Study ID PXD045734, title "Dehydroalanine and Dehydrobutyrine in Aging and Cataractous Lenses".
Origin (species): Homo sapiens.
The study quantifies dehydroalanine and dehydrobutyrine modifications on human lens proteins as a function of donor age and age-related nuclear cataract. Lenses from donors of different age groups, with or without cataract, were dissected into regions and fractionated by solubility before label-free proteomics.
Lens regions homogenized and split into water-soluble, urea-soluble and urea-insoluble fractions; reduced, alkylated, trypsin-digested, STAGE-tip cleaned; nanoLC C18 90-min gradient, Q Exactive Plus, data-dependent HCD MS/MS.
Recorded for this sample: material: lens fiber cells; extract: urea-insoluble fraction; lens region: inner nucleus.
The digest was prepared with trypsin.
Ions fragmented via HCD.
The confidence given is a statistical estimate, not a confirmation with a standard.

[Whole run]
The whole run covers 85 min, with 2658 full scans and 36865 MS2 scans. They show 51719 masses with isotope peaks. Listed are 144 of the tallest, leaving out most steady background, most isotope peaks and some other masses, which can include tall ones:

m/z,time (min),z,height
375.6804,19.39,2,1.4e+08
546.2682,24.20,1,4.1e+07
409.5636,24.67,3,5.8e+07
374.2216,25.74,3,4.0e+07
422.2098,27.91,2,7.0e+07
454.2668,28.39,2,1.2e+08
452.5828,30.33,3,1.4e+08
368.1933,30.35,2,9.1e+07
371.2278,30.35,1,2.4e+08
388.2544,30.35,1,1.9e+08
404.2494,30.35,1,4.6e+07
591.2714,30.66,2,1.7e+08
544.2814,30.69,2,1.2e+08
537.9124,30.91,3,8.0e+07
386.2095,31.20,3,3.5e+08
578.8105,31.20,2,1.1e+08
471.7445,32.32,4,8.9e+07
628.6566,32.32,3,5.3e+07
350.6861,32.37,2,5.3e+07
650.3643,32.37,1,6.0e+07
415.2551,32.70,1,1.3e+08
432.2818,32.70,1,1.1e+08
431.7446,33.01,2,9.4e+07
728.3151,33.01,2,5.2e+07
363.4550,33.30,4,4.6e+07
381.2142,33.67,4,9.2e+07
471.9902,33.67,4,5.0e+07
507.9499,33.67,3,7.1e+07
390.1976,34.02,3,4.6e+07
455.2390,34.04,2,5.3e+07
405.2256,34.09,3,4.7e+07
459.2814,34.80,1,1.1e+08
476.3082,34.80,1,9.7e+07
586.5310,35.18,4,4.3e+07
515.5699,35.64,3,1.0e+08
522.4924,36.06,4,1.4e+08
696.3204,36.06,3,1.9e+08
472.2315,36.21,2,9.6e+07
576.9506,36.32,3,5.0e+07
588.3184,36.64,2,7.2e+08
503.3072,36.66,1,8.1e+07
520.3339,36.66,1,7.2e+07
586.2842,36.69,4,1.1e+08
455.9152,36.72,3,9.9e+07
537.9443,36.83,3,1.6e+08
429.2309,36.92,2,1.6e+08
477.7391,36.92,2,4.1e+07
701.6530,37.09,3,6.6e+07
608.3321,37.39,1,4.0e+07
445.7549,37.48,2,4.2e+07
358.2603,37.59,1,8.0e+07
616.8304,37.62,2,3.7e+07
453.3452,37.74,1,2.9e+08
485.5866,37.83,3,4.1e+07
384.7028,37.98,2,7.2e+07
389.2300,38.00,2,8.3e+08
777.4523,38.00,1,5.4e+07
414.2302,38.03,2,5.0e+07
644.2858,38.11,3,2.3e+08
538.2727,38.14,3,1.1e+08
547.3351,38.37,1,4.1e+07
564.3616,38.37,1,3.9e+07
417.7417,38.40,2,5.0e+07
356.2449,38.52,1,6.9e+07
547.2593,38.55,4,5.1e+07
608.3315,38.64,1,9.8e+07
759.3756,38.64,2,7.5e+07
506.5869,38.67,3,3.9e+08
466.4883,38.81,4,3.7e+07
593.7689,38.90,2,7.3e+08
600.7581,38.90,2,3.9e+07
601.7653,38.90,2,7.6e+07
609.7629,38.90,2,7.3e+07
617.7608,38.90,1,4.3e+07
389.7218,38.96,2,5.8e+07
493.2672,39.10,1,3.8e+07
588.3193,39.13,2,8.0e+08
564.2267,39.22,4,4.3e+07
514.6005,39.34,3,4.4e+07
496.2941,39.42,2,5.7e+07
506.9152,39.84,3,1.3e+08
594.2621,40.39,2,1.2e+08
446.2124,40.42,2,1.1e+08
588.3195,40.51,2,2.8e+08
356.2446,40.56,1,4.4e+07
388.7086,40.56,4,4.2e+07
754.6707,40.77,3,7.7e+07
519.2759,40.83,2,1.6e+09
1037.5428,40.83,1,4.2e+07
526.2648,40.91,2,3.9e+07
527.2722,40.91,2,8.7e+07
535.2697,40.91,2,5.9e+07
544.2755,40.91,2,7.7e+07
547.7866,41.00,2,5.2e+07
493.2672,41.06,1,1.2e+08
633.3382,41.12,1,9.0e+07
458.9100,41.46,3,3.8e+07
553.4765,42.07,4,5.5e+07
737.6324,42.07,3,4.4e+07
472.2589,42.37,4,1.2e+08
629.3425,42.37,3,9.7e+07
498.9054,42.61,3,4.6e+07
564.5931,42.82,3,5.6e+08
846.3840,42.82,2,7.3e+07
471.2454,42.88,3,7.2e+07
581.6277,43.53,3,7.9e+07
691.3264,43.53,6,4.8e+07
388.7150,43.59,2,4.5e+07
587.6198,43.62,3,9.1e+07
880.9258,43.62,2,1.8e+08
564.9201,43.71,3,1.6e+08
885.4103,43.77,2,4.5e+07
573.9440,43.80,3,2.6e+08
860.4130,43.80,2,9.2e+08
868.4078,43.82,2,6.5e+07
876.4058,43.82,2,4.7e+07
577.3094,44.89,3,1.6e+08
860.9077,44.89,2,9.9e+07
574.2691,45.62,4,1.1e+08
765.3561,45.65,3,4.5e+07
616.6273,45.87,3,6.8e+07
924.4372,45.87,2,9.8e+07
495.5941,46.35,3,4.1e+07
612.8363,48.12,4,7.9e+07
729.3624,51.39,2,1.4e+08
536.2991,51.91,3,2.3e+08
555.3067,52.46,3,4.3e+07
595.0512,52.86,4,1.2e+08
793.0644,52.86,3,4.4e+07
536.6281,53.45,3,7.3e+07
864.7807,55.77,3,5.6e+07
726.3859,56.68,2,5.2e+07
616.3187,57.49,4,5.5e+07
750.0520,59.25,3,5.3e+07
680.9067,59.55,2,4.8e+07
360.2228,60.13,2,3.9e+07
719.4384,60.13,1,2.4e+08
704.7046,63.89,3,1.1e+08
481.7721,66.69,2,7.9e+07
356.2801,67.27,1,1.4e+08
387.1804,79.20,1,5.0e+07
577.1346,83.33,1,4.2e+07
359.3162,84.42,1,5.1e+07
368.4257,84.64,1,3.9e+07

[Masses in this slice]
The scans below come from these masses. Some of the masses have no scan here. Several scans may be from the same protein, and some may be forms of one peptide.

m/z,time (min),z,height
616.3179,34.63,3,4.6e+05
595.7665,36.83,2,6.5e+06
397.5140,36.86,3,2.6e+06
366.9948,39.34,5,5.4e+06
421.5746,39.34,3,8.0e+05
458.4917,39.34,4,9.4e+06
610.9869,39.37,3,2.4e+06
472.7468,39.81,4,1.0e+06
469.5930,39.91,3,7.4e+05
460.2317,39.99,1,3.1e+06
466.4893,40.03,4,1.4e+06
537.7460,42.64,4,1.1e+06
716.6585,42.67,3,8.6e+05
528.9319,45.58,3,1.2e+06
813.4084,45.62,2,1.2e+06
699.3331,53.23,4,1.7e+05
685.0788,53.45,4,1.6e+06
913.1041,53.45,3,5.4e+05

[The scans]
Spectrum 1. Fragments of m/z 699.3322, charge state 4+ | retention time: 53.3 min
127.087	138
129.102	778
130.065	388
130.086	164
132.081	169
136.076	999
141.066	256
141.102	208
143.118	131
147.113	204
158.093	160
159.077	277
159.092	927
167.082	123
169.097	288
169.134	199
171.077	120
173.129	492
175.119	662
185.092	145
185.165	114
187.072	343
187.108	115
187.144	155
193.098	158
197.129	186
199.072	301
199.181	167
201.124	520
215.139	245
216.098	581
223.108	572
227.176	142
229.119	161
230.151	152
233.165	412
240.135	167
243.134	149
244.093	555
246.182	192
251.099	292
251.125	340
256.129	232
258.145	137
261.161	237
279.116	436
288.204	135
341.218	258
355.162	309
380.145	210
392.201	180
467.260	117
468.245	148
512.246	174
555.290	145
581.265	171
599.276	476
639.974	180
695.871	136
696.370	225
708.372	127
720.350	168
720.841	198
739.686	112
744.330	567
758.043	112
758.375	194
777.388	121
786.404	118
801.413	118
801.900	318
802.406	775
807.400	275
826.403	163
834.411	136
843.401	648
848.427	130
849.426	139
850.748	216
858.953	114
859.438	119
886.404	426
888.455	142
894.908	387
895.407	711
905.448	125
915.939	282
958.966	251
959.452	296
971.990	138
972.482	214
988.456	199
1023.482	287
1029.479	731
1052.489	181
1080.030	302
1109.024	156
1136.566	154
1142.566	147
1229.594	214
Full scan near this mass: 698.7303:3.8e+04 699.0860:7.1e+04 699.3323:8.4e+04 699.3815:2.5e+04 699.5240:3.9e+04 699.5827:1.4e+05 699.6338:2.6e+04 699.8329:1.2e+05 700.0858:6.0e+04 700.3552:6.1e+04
Peak assignments:
y(1) +R: 175.119
y(4) +SSY: 512.246
y(5) +S: 599.276
y(7) +TW: 886.404
y(11)++: 720.350
y(14)++ +GEY: 894.908
y(16)++ +EK[Carboxymethyl]: 1052.489
y(17)++ +L: 1109.024
y(17)+++: 739.686
y(18)+++ +I: 777.388
y(19)+++ +F: 826.403
b(2) +GE: 187.072
y(1)-NH3: 158.093
y(5)-H2O: 581.265
a(2): 159.077
internal MFI: 392.201
Imm-Y: 136.076
Imm-W: 159.092
y(14)++ 13C: 895.407
Assignment: GEMFILEK[Carboxymethyl]GEYPRWNTWSSSYR
Chance of being right: 0.50

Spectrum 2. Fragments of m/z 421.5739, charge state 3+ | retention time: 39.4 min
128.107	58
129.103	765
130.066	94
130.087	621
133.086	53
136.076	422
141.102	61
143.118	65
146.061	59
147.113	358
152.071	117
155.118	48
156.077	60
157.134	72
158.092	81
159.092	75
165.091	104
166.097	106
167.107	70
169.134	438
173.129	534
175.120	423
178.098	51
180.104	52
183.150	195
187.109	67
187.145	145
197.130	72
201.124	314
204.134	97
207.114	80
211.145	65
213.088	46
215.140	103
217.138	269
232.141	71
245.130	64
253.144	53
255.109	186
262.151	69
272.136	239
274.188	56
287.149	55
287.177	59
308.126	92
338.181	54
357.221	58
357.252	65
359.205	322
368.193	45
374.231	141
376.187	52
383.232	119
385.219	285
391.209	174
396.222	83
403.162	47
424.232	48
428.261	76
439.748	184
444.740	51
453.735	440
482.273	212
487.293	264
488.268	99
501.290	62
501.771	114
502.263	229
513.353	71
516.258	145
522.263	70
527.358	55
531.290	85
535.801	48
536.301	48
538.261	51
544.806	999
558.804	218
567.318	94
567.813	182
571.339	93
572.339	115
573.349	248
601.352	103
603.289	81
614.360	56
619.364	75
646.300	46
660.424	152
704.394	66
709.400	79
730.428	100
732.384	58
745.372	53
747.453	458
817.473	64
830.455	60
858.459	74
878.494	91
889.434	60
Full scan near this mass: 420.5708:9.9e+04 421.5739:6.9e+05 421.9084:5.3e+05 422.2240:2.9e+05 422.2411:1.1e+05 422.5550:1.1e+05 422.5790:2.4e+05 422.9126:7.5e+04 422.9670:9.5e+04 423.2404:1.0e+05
Peak assignments:
y(1) +K: 147.113
y(3) +PI: 357.252
y(4) +R: 513.353
y(5) +F: 660.424
y(6) +S: 747.453
y(6)++: 374.231
y(7) +M: 878.494
y(7)++: 439.748
y(9)+++ +RL: 383.232
b(2) +DR: 272.136
b(3) +L: 385.219
b(4) +M: 516.258
b(5) +S: 603.289
b(7)++ +FR: 453.735
b(8)++ +P: 502.263
b(9)++ +I: 558.804
y(1)-H2O: 129.103
y(1)-NH3: 130.087
y(6)-NH3: 730.428
y(8)-H2O++: 487.293
b(2)-NH3: 255.109
b(3)-NH3: 368.193
b(7)-NH3: 889.434
a(3): 357.221
a(4): 488.268
internal SFR: 391.209
Assignment: DRLMSFRPIK
Chance of being right: 0.99

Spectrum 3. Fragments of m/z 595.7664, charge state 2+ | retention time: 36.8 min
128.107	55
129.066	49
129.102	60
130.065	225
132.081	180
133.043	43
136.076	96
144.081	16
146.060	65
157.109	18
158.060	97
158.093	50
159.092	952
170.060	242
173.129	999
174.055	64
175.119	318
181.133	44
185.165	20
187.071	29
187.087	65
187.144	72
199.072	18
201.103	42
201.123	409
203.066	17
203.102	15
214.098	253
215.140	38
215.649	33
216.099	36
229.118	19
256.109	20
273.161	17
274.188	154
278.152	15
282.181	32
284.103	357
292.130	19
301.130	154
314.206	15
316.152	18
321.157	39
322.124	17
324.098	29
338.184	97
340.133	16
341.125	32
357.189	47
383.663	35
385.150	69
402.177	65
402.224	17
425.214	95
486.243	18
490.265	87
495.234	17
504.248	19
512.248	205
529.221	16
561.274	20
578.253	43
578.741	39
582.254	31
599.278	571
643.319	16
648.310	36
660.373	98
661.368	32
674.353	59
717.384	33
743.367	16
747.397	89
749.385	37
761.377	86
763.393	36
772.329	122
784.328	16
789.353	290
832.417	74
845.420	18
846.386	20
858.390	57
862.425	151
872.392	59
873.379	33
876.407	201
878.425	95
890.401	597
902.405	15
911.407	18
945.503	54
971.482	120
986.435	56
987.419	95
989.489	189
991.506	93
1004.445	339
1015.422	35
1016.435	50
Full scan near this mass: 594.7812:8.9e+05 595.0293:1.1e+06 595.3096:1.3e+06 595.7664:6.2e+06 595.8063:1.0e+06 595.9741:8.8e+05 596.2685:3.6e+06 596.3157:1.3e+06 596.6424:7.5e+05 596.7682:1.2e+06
Peak assignments:
y(1) +R: 175.119
y(2) +Y: 338.184
y(3) +S: 425.214
y(4) +S: 512.248
y(5) +S: 599.278
y(6) +W[Trp->Kynurenin]: 789.353
y(7) +T: 890.401
y(8) +N: 1004.445
b(2) +WN: 301.130
b(3) +T: 402.177
y(1)-H2O: 157.109
y(1)-NH3: 158.093
y(2)-NH3: 321.157
y(5)-NH3: 582.254
y(6)-NH3: 772.329
y(7)-H2O: 872.392
y(7)-NH3: 873.379
y(8)-H2O: 986.435
y(8)-NH3: 987.419
b(2)-NH3: 284.103
b(3)-NH3: 385.150
internal NT: 216.099
internal TW[Trp->Kynurenin]: 292.130
Imm-Y: 136.076
Imm-W: 159.092
Assignment: WNTW[Trp->Kynurenin]SSSYR
Chance of being right: 0.90

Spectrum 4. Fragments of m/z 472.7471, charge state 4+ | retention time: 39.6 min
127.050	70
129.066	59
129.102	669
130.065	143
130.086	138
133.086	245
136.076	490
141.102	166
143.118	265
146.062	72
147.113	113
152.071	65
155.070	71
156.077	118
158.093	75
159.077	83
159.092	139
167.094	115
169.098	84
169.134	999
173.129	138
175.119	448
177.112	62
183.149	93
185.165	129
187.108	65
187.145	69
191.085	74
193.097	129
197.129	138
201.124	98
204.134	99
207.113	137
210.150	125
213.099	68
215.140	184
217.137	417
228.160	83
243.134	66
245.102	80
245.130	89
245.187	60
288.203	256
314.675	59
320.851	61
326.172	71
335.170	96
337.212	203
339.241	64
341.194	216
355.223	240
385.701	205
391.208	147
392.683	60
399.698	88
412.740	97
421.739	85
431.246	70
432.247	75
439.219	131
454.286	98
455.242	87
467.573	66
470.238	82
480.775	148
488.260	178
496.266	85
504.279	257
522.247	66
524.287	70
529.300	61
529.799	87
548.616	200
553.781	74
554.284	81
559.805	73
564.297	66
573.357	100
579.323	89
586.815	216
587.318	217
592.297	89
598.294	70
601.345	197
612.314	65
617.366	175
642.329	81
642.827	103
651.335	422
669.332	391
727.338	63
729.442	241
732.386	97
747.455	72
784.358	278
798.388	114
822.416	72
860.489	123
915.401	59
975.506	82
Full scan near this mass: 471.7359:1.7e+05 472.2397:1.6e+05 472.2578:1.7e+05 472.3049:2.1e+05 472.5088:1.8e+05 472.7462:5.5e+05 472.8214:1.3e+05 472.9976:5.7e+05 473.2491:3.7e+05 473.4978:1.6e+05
Peak assignments:
y(1) +K: 147.113
y(2) +H[Carbamidomethyl]: 341.194
y(3) +E: 470.238
y(4) +Q: 598.294
y(5) +A: 669.332
y(5)++: 335.170
y(6) +D: 784.358
y(6)++: 392.683
y(7) +M: 915.401
y(8)++ +K: 522.247
y(13)++: 822.416
y(13)+++: 548.616
y(14)+++ +M: 592.297
b(2) +LM: 245.130
b(6): 732.386
y(1)-H2O: 129.102
y(1)-NH3: 130.086
a(2): 217.137
Assignment: LMSFRPIKMDAQEH[Carbamidomethyl]K
Chance of being right: 0.75

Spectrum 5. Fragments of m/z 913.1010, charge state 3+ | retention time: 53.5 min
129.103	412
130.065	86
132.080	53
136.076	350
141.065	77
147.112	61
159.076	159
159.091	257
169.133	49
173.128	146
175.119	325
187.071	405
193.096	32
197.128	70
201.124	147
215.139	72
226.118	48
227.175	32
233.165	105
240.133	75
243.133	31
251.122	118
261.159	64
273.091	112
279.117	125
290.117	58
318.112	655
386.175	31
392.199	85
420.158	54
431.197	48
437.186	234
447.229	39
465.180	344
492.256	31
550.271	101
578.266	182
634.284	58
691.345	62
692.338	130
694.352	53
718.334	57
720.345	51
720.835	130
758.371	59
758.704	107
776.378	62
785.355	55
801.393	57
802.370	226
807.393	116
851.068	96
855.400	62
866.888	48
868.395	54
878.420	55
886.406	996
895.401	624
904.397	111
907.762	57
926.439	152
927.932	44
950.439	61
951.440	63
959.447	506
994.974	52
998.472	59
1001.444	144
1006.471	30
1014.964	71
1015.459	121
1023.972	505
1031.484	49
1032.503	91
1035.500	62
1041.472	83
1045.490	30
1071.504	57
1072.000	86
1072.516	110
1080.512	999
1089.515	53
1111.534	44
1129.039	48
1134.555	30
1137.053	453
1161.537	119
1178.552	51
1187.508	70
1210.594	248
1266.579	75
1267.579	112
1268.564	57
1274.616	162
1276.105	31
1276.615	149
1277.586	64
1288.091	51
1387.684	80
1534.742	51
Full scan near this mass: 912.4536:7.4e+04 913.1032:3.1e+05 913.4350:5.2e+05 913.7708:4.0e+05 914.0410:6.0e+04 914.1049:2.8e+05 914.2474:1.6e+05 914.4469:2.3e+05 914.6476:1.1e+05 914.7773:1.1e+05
Peak assignments:
y(1) +R: 175.119
y(6): 785.355
y(7) +T: 886.406
y(8) +N[Deamidated]: 1001.444
y(9) +W: 1187.508
y(11)++ +PR: 720.835
y(12)++ +Y: 802.370
y(13)++ +E: 866.888
y(14)++ +G: 895.401
y(15)++ +K: 959.447
y(16)++ +E: 1023.972
y(17)++ +L: 1080.512
y(18)++ +I: 1137.053
y(19)++ +F: 1210.594
y(19)+++: 807.393
y(20)++ +M: 1276.105
b(2) +GE: 187.071
b(3) +M: 318.112
b(4) +F: 465.180
b(5) +I: 578.266
b(6) +L: 691.345
b(10): 1134.555
b(15)++: 926.439
y(7)-H2O: 868.395
y(15)-H2O++: 950.439
y(16)-H2O++: 1014.964
y(16)-NH3++: 1015.459
y(17)-H2O++: 1071.504
y(17)-NH3++: 1072.000
y(20)-NH3++: 1267.579
a(2): 159.076
a(3): 290.117
a(4): 437.186
a(5): 550.271
internal LE-CO: 215.139
internal IL: 227.175
internal FI-CO: 233.165
internal LE: 243.133
internal MF-CO: 251.122
internal FI: 261.159
internal MF: 279.117
internal MFI: 392.199
Imm-Y: 136.076
Imm-W: 159.091
Assignment: GEMFILEKGEYPRWN[Deamidated]TWSSSYR
Chance of being right: 0.99

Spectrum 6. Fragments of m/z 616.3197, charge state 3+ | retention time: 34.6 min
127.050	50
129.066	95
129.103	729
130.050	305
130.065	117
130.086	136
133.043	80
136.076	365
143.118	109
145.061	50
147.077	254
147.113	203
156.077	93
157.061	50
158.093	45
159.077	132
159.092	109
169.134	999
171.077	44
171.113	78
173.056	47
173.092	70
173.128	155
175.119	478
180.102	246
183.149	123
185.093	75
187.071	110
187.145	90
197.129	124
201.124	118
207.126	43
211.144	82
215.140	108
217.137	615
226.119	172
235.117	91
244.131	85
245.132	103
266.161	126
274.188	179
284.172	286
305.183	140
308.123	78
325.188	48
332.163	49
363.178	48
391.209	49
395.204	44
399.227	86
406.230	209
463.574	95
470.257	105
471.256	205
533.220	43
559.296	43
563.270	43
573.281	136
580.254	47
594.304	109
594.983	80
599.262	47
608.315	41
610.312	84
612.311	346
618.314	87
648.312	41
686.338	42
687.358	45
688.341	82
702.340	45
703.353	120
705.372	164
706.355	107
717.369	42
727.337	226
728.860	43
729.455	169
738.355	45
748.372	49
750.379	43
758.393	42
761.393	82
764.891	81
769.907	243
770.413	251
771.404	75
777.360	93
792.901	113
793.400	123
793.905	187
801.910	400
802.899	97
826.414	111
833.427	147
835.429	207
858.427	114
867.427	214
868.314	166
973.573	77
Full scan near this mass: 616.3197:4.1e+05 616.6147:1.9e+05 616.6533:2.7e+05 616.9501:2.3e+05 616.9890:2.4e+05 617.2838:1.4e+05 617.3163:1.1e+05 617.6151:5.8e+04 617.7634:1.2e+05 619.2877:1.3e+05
Peak assignments:
y(1) +K: 147.113
y(2) +H: 284.172
y(5) +AQE: 612.311
y(6) +D: 727.337
y(12)++: 758.393
y(13)++ +S: 801.910
y(14)++ +M: 867.427
b(2) +LM: 245.132
b(3) +S: 332.163
b(8): 973.573
b(10)++ +M[Oxidation]D: 618.314
y(1)-H2O: 129.103
y(1)-NH3: 130.086
y(2)-H2O: 266.161
y(3)-H2O: 395.204
y(5)-H2O: 594.304
y(13)-CH4SO++: 769.907
y(13)-H2O++: 792.901
y(13)-NH3++: 793.400
y(14)-CH4SO++: 835.429
y(14)-H2O++: 858.427
a(2): 217.137
prec-CH4SO+++: 594.983
prec-H2O+++: 610.312
internal SFR: 391.209
y(13)-CH4SO++ 13C: 770.413
y(13)-NH3++ 13C: 793.905
Assignment: LMSFRPIKM[Oxidation]DAQEHK
Chance of being right: 0.70

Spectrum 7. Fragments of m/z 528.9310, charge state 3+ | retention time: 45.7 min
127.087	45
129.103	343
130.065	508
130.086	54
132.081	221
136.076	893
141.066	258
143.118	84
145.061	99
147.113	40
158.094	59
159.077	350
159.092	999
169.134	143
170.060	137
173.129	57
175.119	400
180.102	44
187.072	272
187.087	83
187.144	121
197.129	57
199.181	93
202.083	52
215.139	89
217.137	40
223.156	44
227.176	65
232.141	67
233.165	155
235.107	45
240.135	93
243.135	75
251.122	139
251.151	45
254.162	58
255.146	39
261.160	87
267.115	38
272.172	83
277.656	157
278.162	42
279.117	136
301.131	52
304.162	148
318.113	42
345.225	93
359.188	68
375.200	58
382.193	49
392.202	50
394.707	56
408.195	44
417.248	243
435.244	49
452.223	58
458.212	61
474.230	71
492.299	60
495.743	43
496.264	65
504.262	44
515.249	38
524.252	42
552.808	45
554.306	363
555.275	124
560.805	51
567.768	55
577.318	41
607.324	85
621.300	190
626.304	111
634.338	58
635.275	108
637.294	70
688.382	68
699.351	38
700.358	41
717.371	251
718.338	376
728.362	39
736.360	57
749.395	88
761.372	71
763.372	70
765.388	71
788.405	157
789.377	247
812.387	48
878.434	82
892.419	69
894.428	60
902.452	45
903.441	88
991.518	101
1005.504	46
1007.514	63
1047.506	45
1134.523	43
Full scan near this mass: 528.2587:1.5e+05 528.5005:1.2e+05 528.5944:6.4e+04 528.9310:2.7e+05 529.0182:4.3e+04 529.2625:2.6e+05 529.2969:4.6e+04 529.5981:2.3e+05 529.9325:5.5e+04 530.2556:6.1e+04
Peak assignments: no assignments
Assignment: unknown

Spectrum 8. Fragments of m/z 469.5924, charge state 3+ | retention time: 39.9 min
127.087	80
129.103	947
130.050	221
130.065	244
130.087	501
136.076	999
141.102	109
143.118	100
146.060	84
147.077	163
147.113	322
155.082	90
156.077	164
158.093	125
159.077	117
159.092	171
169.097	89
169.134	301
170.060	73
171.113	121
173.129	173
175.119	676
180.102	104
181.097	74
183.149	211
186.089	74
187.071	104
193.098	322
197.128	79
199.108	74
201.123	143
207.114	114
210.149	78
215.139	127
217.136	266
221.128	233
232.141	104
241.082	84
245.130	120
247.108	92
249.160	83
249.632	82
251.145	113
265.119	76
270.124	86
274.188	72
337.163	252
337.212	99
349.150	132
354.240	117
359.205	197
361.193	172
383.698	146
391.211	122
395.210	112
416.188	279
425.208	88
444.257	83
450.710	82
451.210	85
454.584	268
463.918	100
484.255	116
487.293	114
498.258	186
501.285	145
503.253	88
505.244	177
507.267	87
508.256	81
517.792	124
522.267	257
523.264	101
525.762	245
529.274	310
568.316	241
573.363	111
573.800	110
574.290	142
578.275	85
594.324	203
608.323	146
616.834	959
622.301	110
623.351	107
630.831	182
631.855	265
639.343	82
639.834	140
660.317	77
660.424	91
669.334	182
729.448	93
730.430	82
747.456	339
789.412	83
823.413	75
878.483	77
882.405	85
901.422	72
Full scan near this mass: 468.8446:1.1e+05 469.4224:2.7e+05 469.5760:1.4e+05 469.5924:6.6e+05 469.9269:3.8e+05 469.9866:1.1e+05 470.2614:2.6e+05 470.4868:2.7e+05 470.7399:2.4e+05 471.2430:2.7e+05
Compared with scan 2, the neutral mass is about 144.06 Da heavier. Recurring here: scan 2's y(1), y(5), y(6) and y(7). Moved by the same mass, divided by the ion's charge: scan 2's b(2) to 416.188 (b(3) here), b(3) to 529.274 (b(4) here), b(4) to 660.317 (b(5) here), b(7)++ to 525.762 (b(8)++ here), b(8)++ to 574.290 (b(9)++ here).
Peak assignments:
y(1) +K: 147.113
y(5): 660.424
y(6) +S: 747.456
y(7) +M: 878.483
y(10)++ +DRL: 631.855
b(3) +[Carbamidomethyl]-SDR: 416.188
b(4) +L: 529.274
b(5) +M: 660.317
b(8)++ +SFR: 525.762
b(9)++ +P: 574.290
b(10)++ +I: 630.831
y(1)-H2O: 129.103
y(1)-NH3: 130.087
y(6)-H2O: 729.448
y(6)-NH3: 730.430
y(8)-H2O++: 487.293
y(10)-NH3++: 623.351
prec-NH3+++: 463.918
Assignment: [Carbamidomethyl]-SDRLMSFRPIK
Chance of being right: 0.80
Other possibilities: SD[Carbamidomethyl]RLMSFRPIK (confidence 0.05)
The site of the modification is ambiguous.

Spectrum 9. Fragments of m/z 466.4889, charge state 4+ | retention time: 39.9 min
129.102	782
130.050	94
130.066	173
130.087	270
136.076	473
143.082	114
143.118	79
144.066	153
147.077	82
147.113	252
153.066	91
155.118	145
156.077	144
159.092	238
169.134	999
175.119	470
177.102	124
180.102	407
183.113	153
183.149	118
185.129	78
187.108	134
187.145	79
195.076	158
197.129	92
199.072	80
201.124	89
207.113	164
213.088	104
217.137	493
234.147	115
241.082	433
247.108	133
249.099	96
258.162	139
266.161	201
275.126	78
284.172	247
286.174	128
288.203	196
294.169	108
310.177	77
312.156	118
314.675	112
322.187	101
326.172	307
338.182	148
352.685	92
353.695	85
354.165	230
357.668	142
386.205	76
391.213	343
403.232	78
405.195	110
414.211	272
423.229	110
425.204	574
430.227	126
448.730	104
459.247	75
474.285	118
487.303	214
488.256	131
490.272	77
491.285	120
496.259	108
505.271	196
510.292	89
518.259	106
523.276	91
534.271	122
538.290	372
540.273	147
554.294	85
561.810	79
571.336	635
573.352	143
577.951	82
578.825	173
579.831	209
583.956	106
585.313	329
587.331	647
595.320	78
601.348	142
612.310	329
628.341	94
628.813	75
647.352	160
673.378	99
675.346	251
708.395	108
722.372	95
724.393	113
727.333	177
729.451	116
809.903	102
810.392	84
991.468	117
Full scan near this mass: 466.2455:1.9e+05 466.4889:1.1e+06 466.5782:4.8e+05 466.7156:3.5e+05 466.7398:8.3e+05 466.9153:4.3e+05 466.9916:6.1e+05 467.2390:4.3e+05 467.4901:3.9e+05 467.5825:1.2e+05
Peak assignments:
y(1) +K: 147.113
y(2) +H: 284.172
y(3)++ +E: 207.113
y(5) +AQ: 612.310
y(6) +D: 727.333
y(13)++: 809.903
y(13)+++: 540.273
y(14)+++ +M: 583.956
y(1)-H2O: 129.102
y(1)-NH3: 130.087
y(2)-H2O: 266.161
a(2): 217.137
Assignment: LMSFRP[Oxidation]IKM[Oxidation]DAQEHK
Chance of being right: 0.25
Other possibilities: LM[Oxidation]SFRPIKM[Oxidation]DAQEHK (confidence 0.10)
The site of the modification is ambiguous.

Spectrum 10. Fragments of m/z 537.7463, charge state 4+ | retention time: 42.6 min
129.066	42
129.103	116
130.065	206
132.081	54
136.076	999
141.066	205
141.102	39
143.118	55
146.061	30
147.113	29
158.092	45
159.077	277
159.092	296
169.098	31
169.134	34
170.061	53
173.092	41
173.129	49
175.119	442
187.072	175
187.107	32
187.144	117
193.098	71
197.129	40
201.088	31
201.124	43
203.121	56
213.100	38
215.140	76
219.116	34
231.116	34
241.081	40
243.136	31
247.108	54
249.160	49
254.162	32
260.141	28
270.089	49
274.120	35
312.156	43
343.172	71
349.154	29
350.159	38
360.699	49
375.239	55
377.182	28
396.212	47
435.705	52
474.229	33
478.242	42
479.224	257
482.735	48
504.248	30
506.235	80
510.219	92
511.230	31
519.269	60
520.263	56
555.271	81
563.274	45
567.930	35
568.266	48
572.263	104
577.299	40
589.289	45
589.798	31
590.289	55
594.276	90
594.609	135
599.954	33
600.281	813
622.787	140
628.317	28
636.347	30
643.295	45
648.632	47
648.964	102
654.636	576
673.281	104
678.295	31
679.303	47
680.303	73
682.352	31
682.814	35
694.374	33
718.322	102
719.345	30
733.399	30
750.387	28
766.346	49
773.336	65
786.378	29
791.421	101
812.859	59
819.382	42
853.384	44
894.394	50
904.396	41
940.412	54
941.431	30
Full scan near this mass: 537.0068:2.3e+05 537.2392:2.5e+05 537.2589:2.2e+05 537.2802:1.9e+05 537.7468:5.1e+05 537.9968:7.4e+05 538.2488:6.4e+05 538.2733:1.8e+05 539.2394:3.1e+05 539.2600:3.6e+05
Peak assignments:
y(1) +R: 175.119
y(3) +SD: 377.182
y(7)++: 435.705
y(8)++ +S: 479.224
y(9)++ +W: 572.263
y(10)++ +T: 622.787
y(11)++ +N[Deamidated]: 680.303
y(12)++ +W: 773.336
y(13)+++ +R: 567.930
y(14)+++ +P: 600.281
y(15)+++ +Y: 654.636
b(2) +GE: 187.072
b(7): 904.396
y(1)-NH3: 158.092
y(6)-NH3: 766.346
y(7)-NH3: 853.384
y(8)-NH3: 940.412
a(2): 159.077
internal PR: 254.162
internal WS: 274.120
internal PRWN[Deamidated]: 555.271
Imm-Y: 136.076
Imm-W: 159.092
y(13)+++ 13C: 568.266
Assignment: GEYPRWN[Deamidated]TWSSSYRSDR
Chance of being right: 0.99

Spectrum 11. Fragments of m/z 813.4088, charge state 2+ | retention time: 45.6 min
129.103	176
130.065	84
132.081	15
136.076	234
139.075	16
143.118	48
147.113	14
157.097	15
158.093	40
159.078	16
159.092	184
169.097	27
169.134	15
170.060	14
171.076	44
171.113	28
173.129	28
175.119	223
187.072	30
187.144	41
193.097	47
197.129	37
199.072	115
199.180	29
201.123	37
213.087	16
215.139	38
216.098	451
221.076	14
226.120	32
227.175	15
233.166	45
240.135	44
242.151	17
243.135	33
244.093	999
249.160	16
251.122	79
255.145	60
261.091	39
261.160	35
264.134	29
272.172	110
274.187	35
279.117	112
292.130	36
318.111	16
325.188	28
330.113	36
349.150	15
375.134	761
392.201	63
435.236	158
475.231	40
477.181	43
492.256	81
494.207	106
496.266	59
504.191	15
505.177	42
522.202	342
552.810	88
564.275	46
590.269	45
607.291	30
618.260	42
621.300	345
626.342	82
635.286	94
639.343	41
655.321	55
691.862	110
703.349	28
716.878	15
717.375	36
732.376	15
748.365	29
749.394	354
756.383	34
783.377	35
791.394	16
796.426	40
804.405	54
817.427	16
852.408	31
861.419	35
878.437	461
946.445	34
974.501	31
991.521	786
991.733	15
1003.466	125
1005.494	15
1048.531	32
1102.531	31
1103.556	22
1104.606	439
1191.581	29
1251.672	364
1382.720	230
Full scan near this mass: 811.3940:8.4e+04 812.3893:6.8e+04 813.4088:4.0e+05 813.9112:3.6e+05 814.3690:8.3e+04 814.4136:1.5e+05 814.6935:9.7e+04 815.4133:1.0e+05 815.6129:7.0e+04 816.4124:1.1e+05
Peak assignments:
y(1) +R: 175.119
y(2) +P: 272.172
y(3) +Y: 435.236
y(4) +E: 564.275
y(5) +G: 621.300
y(6) +K: 749.394
y(7) +E: 878.437
y(8) +L: 991.521
y(8)++: 496.266
y(9) +I: 1104.606
y(9)++: 552.810
y(10) +F: 1251.672
y(10)++: 626.342
y(11) +M: 1382.720
y(11)++: 691.862
y(12)++ +E: 756.383
b(2) +[Carbamidomethyl]-GE: 244.093
b(3) +M: 375.134
b(4) +F: 522.202
b(5) +I: 635.286
b(6) +L: 748.365
b(10): 1191.581
y(1)-NH3: 158.093
y(2)-NH3: 255.145
y(7)-NH3: 861.419
y(8)-NH3: 974.501
b(4)-H2O: 504.191
a(2): 216.098
a(4): 494.207
a(5): 607.291
prec-H2O++: 804.405
internal GE-CO: 159.078
internal GE: 187.072
internal IL-CO: 199.180
internal LE-CO: 215.139
internal IL: 227.175
internal FI-CO: 233.166
internal LE: 243.135
internal MF-CO: 251.122
internal EM: 261.091
internal FI: 261.160
internal MF: 279.117
internal MFI: 392.201
Imm-Y: 136.076
Assignment: [Carbamidomethyl]-GEMFILEKGEYPR
Chance of being right: 0.60
Other possibilities: GE[Carbamidomethyl]MFILEKGEYPR (confidence 0.15)
The site of the modification is ambiguous.

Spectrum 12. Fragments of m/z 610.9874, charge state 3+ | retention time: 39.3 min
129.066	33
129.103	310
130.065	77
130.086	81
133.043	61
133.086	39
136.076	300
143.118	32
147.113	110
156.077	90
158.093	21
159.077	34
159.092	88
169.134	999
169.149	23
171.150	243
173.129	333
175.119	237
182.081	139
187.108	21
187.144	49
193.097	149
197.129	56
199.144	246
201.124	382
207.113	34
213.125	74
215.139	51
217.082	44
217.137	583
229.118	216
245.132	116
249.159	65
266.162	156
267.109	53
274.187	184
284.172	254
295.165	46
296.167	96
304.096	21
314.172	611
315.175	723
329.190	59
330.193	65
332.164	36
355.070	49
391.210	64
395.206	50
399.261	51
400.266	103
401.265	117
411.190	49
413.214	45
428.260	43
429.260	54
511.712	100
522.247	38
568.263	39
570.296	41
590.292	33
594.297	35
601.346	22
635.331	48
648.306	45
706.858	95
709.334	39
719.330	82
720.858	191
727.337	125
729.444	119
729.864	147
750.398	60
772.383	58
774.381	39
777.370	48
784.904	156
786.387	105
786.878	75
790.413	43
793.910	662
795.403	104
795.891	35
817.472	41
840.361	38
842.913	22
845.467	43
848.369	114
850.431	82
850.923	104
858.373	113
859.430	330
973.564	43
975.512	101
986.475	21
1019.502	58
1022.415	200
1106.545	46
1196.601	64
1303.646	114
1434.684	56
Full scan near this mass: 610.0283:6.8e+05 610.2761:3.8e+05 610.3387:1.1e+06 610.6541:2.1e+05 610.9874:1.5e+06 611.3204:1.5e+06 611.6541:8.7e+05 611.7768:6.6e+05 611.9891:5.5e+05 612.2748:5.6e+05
Peak assignments:
y(1) +K: 147.113
y(2) +H: 284.172
y(3) +E: 413.214
y(3)++: 207.113
y(6) +DAQ: 727.337
y(7) +M: 858.373
y(8) +K: 986.475
y(10) +PI: 1196.601
y(12)++ +FR: 750.398
y(13)++ +S: 793.910
y(14)++ +M: 859.430
b(2) +LM: 245.132
b(3) +S: 332.164
b(5) +FR: 635.331
b(7) +PI: 845.467
b(8) +K: 973.564
b(13)++: 774.381
b(14)++ +H: 842.913
y(1)-H2O: 129.103
y(1)-NH3: 130.086
y(2)-H2O: 266.162
y(3)-H2O: 395.206
y(5)-H2O: 594.297
y(6)-H2O: 709.334
y(7)-H2O: 840.361
y(10)-NH3++: 590.292
y(13)-H2O++: 784.904
y(14)-H2O++: 850.431
y(14)-NH3++: 850.923
a(2): 217.137
a(7): 817.472
internal SFR: 391.210
internal MSFR: 522.247
Assignment: LMSFRPIKMDAQEHK
Chance of being right: 0.99

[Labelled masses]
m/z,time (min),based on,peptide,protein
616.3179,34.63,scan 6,LMSFRPIKM[Oxidation]DAQEHK (uncertain),"CRYBB1, if the peptide is right"
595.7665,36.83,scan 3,WNTW[Trp->Kynurenin]SSSYR,CRYBB1
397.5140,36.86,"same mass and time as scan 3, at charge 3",WNTW[Trp->Kynurenin]SSSYR,CRYBB1
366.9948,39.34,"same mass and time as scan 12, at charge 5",LMSFRPIKMDAQEHK,CRYBB1
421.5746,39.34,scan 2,DRLMSFRPIK,CRYBB1
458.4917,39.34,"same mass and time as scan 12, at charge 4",LMSFRPIKMDAQEHK,CRYBB1
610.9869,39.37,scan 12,LMSFRPIKMDAQEHK,CRYBB1
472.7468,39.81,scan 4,LMSFRPIKMDAQEH[Carbamidomethyl]K (uncertain),"CRYBB1, if the peptide is right"
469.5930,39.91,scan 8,[Carbamidomethyl]-SDRLMSFRPIK (site uncertain),CRYBB1
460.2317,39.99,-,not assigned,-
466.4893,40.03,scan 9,LMSFRP[Oxidation]IKM[Oxidation]DAQEHK (only a guess),"CRYBB1, if the peptide is right"
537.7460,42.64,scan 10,GEYPRWN[Deamidated]TWSSSYRSDR,CRYBB1
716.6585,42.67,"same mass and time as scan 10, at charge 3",GEYPRWN[Deamidated]TWSSSYRSDR,CRYBB1
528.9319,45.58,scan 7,not assigned,-
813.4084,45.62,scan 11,[Carbamidomethyl]-GEMFILEKGEYPR (uncertain),"CRYBB1, if the peptide is right"
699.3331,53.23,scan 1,GEMFILEK[Carboxymethyl]GEYPRWNTWSSSYR (only a guess),"CRYBB1, if the peptide is right"
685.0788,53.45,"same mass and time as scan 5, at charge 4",GEMFILEKGEYPRWN[Deamidated]TWSSSYR,CRYBB1
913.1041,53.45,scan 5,GEMFILEKGEYPRWN[Deamidated]TWSSSYR,CRYBB1

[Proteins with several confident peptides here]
- Scans 2, 3, 5, 8, 10 and 12: 6 peptides of Beta-crystallin B1 (CRYBB1, P53674). These scans cover residues 111-150 of its 252 residues. Scans 1, 4, 6, 9 and 11 may belong here too.